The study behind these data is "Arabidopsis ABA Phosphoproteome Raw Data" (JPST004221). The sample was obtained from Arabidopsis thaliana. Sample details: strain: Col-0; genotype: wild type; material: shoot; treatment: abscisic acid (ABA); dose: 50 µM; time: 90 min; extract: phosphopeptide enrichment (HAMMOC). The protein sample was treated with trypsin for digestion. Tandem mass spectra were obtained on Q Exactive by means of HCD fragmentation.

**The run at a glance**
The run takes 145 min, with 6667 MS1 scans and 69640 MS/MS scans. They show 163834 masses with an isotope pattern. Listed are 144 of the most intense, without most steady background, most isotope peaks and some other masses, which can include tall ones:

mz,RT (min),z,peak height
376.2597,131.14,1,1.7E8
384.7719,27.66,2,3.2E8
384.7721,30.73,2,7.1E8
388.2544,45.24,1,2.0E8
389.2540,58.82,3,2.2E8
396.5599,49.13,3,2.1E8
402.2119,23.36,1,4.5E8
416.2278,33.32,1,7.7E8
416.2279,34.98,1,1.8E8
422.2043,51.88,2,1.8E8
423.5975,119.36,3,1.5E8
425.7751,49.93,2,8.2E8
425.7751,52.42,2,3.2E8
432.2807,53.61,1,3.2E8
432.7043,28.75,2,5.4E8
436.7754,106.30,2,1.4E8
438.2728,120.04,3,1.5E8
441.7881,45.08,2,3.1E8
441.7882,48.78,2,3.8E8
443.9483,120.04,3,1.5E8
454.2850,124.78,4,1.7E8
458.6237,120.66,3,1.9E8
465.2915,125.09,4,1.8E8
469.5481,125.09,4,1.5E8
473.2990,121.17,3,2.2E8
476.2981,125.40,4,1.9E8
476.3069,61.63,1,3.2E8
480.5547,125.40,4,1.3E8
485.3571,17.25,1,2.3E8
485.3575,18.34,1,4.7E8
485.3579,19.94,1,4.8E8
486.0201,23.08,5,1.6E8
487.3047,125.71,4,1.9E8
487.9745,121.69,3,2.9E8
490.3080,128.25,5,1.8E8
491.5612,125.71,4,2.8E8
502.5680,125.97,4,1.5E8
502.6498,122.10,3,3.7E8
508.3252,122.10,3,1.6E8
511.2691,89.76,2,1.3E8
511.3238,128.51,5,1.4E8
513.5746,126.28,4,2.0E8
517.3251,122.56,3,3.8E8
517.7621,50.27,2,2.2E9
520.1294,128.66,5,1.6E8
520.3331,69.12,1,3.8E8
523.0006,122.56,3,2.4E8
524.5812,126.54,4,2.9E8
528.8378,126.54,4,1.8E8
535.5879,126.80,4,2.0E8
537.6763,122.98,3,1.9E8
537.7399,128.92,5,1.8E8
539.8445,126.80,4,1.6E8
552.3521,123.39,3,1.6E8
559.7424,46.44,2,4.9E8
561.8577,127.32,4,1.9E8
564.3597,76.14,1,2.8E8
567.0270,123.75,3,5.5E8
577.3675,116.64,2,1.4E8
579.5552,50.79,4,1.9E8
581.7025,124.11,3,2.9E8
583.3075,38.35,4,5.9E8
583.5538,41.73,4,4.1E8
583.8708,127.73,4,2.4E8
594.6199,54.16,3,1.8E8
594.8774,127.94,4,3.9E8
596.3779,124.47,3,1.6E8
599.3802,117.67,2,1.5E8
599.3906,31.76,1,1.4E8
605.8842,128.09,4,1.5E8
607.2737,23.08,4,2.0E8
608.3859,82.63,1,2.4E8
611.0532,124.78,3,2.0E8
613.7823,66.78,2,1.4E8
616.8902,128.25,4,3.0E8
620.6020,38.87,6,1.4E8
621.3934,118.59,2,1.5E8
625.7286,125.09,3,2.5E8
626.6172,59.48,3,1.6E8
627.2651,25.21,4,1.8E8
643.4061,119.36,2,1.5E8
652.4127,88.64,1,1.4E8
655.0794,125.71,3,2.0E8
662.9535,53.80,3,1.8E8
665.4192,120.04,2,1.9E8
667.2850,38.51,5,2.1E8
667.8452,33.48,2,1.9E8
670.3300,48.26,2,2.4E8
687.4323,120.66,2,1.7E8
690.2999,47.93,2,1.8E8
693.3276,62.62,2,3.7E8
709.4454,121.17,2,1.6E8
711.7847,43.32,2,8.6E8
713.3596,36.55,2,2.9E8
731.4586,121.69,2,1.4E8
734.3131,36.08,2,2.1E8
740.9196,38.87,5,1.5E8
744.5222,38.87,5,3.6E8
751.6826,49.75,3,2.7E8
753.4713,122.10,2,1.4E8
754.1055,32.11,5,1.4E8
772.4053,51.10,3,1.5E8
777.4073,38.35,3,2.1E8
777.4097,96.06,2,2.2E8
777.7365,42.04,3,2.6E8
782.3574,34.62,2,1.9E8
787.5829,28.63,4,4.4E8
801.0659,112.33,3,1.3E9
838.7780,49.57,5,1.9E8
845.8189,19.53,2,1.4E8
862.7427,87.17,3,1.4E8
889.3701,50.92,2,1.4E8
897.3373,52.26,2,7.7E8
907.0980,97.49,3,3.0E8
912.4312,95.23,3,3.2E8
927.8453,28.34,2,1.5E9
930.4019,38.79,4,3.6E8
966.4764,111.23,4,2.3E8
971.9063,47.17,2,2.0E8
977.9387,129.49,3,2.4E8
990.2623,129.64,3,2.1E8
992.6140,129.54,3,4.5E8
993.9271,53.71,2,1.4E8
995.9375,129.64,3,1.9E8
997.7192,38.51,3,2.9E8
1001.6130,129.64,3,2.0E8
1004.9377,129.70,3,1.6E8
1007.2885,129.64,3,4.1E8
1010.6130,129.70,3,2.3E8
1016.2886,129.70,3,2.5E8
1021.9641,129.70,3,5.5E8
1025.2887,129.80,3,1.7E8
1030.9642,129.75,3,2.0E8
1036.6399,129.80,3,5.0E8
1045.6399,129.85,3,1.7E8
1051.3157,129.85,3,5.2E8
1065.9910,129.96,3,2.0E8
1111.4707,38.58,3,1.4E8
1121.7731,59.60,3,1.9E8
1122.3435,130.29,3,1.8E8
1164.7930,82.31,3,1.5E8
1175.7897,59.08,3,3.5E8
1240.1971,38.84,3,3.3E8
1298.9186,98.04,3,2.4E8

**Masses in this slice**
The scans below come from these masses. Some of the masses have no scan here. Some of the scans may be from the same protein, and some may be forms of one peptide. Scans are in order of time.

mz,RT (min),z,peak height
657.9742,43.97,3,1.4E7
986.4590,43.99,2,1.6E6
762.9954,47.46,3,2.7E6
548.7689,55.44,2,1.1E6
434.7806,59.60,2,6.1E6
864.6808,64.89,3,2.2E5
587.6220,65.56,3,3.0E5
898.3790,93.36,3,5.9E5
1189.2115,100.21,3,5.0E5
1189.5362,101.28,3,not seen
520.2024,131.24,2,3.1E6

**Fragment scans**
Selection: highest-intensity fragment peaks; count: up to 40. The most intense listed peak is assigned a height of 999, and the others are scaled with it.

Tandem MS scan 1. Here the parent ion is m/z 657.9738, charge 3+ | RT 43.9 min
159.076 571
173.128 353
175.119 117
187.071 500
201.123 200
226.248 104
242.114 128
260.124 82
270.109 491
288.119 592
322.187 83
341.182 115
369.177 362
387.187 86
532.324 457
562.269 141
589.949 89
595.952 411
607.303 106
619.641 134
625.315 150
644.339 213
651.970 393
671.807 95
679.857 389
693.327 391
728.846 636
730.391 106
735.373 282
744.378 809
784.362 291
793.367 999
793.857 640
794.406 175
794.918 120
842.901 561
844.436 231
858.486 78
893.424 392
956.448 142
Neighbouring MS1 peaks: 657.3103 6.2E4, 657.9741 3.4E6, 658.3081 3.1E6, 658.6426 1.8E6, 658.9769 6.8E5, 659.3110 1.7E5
Rank 1: DATVEAGDEKKES(ph)PIFR
Confidence in the match: secure, 99%
Also possible: nothing close
Source protein: Probable galactinol--sucrose galactosyltransferase 6 (RFS6, Q8RX87)
Peak annotations: 793.367: y13^2+; 744.378: y13-H3PO4^2+; 728.846: y12^2+; 288.119: b3; 159.076: a2; 842.901: y14^2+; 187.071: b2; 270.109: b3-H2O; 532.324: y4; 595.952: y15^3+; 651.970: parent-H2O^3+; 893.424: y15^2+; 693.327: y11^2+; 679.857: y12-H3PO4^2+; 369.177: b4-H2O; 173.128: int. TV-CO; 784.362: y13-H2O^2+; 844.436: y15-H3PO4^2+; 644.339: y11-H3PO4^2+; 201.123: int. TV; 625.315: parent-H3PO4^3+; 562.269: y14^3+; 175.119: y1; 730.391: y6-H3PO4; 607.303: y9^2+; 671.807: b13-H3PO4^2+; 387.187: b4; 322.187: y2; 260.124: a3; 858.486: y7-H3PO4

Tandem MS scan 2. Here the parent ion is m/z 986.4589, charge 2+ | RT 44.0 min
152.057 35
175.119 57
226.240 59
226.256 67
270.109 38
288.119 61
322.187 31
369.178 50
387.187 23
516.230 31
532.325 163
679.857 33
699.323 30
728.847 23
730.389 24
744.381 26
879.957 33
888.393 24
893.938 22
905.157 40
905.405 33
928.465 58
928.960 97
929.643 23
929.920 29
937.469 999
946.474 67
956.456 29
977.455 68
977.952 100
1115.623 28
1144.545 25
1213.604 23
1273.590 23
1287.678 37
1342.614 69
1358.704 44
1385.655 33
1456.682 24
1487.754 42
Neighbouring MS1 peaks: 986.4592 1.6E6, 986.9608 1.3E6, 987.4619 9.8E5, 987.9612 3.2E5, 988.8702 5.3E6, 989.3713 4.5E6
Same neutral mass as scan 1, in a different charge state and at about the same time. Recurring here: scan 1's b3, b4, y1, y2, y4 and y12^2+.
Rank 1: DATVEAGDEKKES(ph)PIFR
Confidence in the match: secure, 99%
Also possible: nothing close
Source protein: Probable galactinol--sucrose galactosyltransferase 6 (RFS6, Q8RX87)
Peak annotations: 937.469: parent-H3PO4^2+; 532.325: y4; 977.952: parent-NH3^2+; 1342.614: b13-H3PO4; 977.455: parent-H2O^2+; 288.119: b3; 175.119: y1; 369.178: b4-H2O; 1358.704: y12-H3PO4; 1487.754: y13-H3PO4; 270.109: b3-H2O; 1287.678: y11-H3PO4; 879.957: y16-H3PO4^2+; 679.857: y12-H3PO4^2+; 1385.655: y11; 322.187: y2; 516.230: b5; 699.323: y5; 956.456: y7; 1115.623: y9-H3PO4; 744.381: y13-H3PO4^2+; 1144.545: b11; 1456.682: y12; 730.389: y6-H3PO4; 387.187: b4; 1213.604: y9; 728.847: y12^2+; 1273.590: b12

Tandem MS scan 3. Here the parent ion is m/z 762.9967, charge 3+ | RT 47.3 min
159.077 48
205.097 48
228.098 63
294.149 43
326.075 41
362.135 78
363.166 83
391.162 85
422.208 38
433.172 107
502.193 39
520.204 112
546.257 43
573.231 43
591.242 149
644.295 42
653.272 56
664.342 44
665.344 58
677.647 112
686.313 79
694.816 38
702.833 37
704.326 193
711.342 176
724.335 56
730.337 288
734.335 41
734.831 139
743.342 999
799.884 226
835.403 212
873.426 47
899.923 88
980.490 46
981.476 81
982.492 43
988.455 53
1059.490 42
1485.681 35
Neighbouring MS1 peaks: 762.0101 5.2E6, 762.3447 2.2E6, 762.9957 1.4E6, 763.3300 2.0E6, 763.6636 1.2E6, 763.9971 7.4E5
Rank 1: TGS(ph)YEALPTNNADSNHIQM(ox)K
Confidence in the match: probable, 85%
Also possible: T(ph)GSYEALPTNNADSNHIQM(ox)K (outside chance, 10%)
Positional isomers that this scan does not fully resolve.
Source protein: hypothetical protein (At5g13890, A0A654G1H0)
Peak annotations, taking the likeliest candidate: 743.342: y13^2+; 730.337: parent-H3PO4^3+; 799.884: y14^2+; 835.403: y15^2+; 704.326: b7-H3PO4; 711.342: y13-CH4SO^2+; 591.242: b6-H3PO4; 734.831: y13-NH3^2+; 520.204: b5-H3PO4; 899.923: y16^2+; 391.162: b4-H3PO4; 228.098: b3-H3PO4; 988.455: y8; 159.077: b2; 873.426: y7; 294.149: y2; 1059.490: y9; 644.295: y11^2+; 326.075: b3; 734.335: y13-H2O^2+; 422.208: y3; 694.816: y12^2+; 1485.681: y13

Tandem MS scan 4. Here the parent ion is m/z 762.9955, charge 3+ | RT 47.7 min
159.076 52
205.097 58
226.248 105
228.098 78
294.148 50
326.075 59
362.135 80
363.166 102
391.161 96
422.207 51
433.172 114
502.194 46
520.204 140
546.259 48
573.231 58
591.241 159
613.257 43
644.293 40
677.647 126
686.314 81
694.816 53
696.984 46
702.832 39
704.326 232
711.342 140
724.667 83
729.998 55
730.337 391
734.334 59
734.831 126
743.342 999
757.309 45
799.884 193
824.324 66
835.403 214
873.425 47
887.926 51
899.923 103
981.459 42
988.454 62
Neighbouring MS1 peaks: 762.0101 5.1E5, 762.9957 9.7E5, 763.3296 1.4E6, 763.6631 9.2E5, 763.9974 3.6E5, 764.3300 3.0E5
Same precursor as scan 3 and at about the same time. Shared peaks include that scan's y7, y8, y11^2+, y12^2+, y13^2+, y14^2+, y15^2+ and y16^2+.
Rank 1: TGS(ph)YEALPTNNADSNHIQM(ox)K
Confidence in the match: favoured, 80%
Also possible: T(ph)GSYEALPTNNADSNHIQM(ox)K (outside chance, 20%)
Positional isomers that this scan does not fully resolve.
Source protein: hypothetical protein (At5g13890, A0A654G1H0)
Peak annotations, taking the likeliest candidate: 743.342: y13^2+; 730.337: parent-H3PO4^3+; 704.326: b7-H3PO4; 835.403: y15^2+; 799.884: y14^2+; 591.241: b6-H3PO4; 520.204: b5-H3PO4; 711.342: y13-CH4SO^2+; 734.831: y13-NH3^2+; 899.923: y16^2+; 391.161: b4-H3PO4; 228.098: b3-H3PO4; 988.454: y8; 326.075: b3; 734.334: y13-H2O^2+; 694.816: y12^2+; 159.076: b2; 422.207: y3; 294.148: y2; 873.425: y7; 613.257: int. PTNNAD; 981.459: y17^2+; 644.293: y11^2+

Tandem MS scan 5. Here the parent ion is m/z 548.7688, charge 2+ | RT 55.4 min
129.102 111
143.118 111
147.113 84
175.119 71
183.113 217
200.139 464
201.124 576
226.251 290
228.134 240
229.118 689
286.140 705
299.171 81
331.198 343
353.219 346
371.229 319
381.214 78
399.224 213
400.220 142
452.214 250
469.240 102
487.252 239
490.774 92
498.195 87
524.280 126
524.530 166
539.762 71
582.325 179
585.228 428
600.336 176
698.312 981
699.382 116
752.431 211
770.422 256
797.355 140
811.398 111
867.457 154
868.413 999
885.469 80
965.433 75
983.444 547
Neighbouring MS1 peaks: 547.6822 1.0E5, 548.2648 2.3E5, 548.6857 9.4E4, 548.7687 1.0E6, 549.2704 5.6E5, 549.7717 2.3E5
Rank 1: LDGLLSS(ph)PSK
Confidence in the match: probable, 95%
Also possible: nothing close
Source protein: Uridine/cytidine kinase UKL1, chloroplastic (UKL2, Q9LK34)
Peak annotations: 868.413: y8; 698.312: y6; 286.140: b3; 229.118: b2; 201.124: a2; 983.444: y9; 585.228: y5; 331.198: y3; 371.229: a4; 487.252: y5-H3PO4; 399.224: b4; 600.336: y6-H3PO4; 400.220: y4-H3PO4; 129.102: y1-H2O; 811.398: y7; 498.195: y4; 147.113: y1; 885.469: y9-H3PO4; 381.214: b4-H2O; 965.433: y9-H2O; 539.762: parent-H2O^2+

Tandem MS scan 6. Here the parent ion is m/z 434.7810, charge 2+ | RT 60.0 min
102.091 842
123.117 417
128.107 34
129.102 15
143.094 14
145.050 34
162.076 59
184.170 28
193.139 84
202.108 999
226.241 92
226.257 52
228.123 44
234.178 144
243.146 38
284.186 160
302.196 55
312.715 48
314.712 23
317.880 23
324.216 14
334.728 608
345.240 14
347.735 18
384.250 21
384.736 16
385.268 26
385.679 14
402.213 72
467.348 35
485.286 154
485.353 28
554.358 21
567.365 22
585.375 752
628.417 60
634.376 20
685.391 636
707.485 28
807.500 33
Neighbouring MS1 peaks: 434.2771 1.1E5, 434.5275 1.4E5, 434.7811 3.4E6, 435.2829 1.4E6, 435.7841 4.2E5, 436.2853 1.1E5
Rank 1: unassigned

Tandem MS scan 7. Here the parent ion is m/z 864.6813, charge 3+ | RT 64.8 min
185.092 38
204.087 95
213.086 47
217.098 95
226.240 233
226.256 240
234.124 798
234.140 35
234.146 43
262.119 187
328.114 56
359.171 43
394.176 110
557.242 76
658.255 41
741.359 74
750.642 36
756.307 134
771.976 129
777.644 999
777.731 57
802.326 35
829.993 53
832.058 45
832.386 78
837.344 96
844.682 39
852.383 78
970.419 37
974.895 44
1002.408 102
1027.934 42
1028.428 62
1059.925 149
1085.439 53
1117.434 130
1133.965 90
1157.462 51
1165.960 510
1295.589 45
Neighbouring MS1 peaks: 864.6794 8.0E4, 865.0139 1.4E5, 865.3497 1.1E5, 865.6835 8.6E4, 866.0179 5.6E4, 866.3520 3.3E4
Rank 1: NFPDN(deam)GC(cam)IAC(cam)M(ox)SHNTDALYC(cam)SK
Confidence in the match: probable, 90%
Also possible: nothing close
Source protein: Probable galactinol--sucrose galactosyltransferase 6 (RFS6, Q8RX87)
Peak annotations: 777.644: y20^3+; 234.124: a2; 1165.960: y20^2+; 262.119: b2; 1059.925: y18^2+; 1117.434: y19^2+; 394.176: y3; 1002.408: y17^2+; 837.344: y14^2+; 1133.965: y20-CH4SO^2+; 557.242: y4; 741.359: y6; 328.114: int. PDN(deam); 1085.439: y19-CH4SO^2+; 1157.462: y20-NH3^2+; 213.086: int. PD; 359.171: b3; 234.146: y2; 658.255: int. PDN(deam)GC(cam)I; 185.092: int. PD-CO

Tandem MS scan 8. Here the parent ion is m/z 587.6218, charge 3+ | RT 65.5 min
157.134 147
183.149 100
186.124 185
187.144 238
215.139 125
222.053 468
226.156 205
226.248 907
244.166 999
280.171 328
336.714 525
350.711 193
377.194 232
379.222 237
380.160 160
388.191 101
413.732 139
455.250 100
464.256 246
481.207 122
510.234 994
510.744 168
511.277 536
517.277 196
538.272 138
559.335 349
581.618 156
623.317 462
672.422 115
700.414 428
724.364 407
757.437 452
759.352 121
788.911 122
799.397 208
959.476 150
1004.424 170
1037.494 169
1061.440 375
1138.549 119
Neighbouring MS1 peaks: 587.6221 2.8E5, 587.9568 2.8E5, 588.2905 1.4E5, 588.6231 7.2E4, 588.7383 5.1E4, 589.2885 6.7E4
Rank 1: S(ph)PTVHTGDSVIFRHK
Confidence in the match: uncertain, 50%
Also possible: nothing close
Source protein: hypothetical protein (At1g21090, A0A7G2DWB4), if the peptide is right
Peak annotations: 700.414: y5; 1061.440: b10; 350.711: y5^2+; 581.618: parent-H2O^3+; 788.911: y14-NH3^2+

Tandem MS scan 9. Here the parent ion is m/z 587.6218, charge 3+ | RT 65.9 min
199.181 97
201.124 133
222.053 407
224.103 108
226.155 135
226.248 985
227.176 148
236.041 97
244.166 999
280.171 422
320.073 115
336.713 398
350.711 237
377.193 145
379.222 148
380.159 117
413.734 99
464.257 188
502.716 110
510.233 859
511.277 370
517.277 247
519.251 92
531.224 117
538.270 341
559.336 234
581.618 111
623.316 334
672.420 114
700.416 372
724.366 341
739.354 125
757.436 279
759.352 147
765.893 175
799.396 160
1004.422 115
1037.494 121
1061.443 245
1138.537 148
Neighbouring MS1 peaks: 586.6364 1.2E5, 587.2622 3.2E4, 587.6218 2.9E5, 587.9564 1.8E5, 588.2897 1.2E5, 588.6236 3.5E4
Rank 1: S(ph)PTVHTGDSVIFRHK
Confidence in the match: uncertain, 40%
Also possible: SPTVHTGDS(ph)VIFRHK (outside chance, 20%)
Positional isomers that this scan does not fully resolve.
Source protein: hypothetical protein (At1g21090, A0A7G2DWB4), if the peptide is right
Peak annotations, taking the likeliest candidate: 1061.443: b10; 739.354: b13^2+; 531.224: b10^2+; 581.618: parent-H2O^3+

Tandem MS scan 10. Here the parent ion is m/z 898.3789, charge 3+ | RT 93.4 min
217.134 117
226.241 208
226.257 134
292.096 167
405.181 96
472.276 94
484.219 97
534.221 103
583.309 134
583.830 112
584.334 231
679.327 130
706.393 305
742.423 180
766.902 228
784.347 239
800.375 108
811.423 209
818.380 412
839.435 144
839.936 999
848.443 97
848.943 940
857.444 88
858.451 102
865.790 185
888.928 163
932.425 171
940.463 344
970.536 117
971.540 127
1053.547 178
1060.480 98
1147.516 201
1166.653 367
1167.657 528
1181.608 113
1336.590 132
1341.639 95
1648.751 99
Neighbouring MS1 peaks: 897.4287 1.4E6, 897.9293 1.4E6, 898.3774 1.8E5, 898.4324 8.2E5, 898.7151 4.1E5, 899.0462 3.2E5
Rank 1: GSM(ox)IEC(cam)EDNWNC(cam)QLEDITYTAK
Confidence in the match: probable, 90%
Also possible: nothing close
Source protein: Small nuclear ribonucleoprotein SmD3b (SMD3B, Q9LM92)
Peak annotations: 940.463: y8; 811.423: y7; 1053.547: y9; 292.096: b3; 583.309: y5; 1181.608: y10; 534.221: b5; 405.181: b4; 1341.639: y11

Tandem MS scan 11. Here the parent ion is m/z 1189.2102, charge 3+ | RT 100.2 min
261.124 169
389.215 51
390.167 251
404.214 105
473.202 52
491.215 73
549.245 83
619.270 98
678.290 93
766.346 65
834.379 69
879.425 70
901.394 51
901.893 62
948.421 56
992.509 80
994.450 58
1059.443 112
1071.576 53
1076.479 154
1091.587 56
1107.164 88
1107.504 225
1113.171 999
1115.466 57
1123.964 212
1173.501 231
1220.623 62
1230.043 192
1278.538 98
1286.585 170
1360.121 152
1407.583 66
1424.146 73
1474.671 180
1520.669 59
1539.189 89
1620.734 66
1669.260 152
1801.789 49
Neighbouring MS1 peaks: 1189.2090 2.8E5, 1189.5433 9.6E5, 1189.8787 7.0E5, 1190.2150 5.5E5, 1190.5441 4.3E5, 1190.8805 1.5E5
Rank 1: DIPYETQFLLVESNDGSHLESDGANGVEC(cam)NQK
Confidence in the match: secure, 99%
Also possible: nothing close
Source protein: Probable galactinol--sucrose galactosyltransferase 6 (RFS6, Q8RX87)
Peak annotations: 1113.171: y30^3+; 390.167: int. PYE; 1173.501: y22^2+; 1123.964: y21^2+; 1230.043: y23^2+; 1474.671: y27^2+; 1286.585: y24^2+; 261.124: int. PY; 1076.479: y10; 1360.121: y25^2+; 1669.260: y30^2+; 1059.443: y20^2+; 619.270: int. PYETQ; 1278.538: y12; 678.290: y5; 1539.189: y28^2+; 549.245: y4; 491.215: int. PYET; 1424.146: y26^2+; 834.379: y7; 1620.734: y29^2+; 1407.583: y13; 766.346: int. PYETQF; 901.893: y17^2+ isotope; 1220.623: b10; 1520.669: y14; 994.450: b8; 948.421: y8; 389.215: y3; 901.394: y17^2+; 1801.789: y17

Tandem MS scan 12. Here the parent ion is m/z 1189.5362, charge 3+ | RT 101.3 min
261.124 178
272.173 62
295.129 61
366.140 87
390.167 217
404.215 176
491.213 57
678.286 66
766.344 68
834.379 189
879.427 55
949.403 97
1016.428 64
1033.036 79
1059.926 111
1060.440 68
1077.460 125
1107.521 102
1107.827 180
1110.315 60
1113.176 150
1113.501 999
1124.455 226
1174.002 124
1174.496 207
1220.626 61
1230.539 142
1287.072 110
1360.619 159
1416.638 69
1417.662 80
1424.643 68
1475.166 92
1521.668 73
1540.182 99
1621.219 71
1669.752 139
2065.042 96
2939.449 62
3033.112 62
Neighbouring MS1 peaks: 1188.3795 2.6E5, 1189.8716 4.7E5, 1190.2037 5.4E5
Relative to scan 11, this peptide measures about 0.98 Da heavier. The peaks in common include that scan's b10, y5 and y7. Moved by the same mass, divided by the ion's charge: scan 11's y8 to 949.403, y10 to 1077.460, y14 to 1521.668, y20^2+ to 1059.926, y21^2+ to 1124.455.
Rank 1: DIPYETQFLLVESNDGSHLESDGAN(deam)GVEC(cam)NQK
Confidence in the match: secure, 99%
Also possible: nothing close
Source protein: Probable galactinol--sucrose galactosyltransferase 6 (RFS6, Q8RX87)
Peak annotations: 1113.501: y30^3+; 1124.455: y21^2+; 390.167: int. PYE; 1174.496: y11-H2O; 834.379: y7; 261.124: int. PY; 1360.619: y25^2+; 1230.539: y23^2+; 1669.752: y30^2+; 1077.460: y10; 1174.002: y22^2+; 1059.926: y20^2+; 1287.072: y24^2+; 1107.521: b9; 949.403: y8; 1475.166: y27^2+; 1521.668: y14; 1621.219: y29^2+; 1424.643: y26^2+; 766.344: int. PYETQF; 1060.440: y10-NH3; 678.286: y5; 1016.428: y19^2+; 1220.626: b10; 491.213: int. PYET

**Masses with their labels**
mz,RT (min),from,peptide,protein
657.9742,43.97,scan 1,DATVEAGDEKKES(ph)PIFR,RFS6
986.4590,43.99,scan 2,DATVEAGDEKKES(ph)PIFR,RFS6
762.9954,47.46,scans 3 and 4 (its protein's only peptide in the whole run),TGS(ph)YEALPTNNADSNHIQM(ox)K (site uncertain),hypothetical protein (A0A654G1H0) (rests on one peptide)
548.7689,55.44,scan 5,LDGLLSS(ph)PSK,UKL2
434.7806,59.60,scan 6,unlabelled,-
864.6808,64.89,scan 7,NFPDN(deam)GC(cam)IAC(cam)M(ox)SHNTDALYC(cam)SK,RFS6
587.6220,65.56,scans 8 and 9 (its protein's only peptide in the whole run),S(ph)PTVHTGDSVIFRHK (uncertain),"hypothetical protein (A0A7G2DWB4), if the peptide is right (rests on one peptide)"
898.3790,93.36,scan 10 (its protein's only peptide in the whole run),GSM(ox)IEC(cam)EDNWNC(cam)QLEDITYTAK,SMD3B (rests on one peptide)
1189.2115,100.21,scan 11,DIPYETQFLLVESNDGSHLESDGANGVEC(cam)NQK,RFS6
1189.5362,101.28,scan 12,DIPYETQFLLVESNDGSHLESDGAN(deam)GVEC(cam)NQK,RFS6
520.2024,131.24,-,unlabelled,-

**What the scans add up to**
- Scans 1, 2, 7, 11 and 12: 3 peptides of Probable galactinol--sucrose galactosyltransferase 6 (RFS6, Q8RX87). These scans cover residues 89-120, 252-268 and 416-437 of its 749 residues.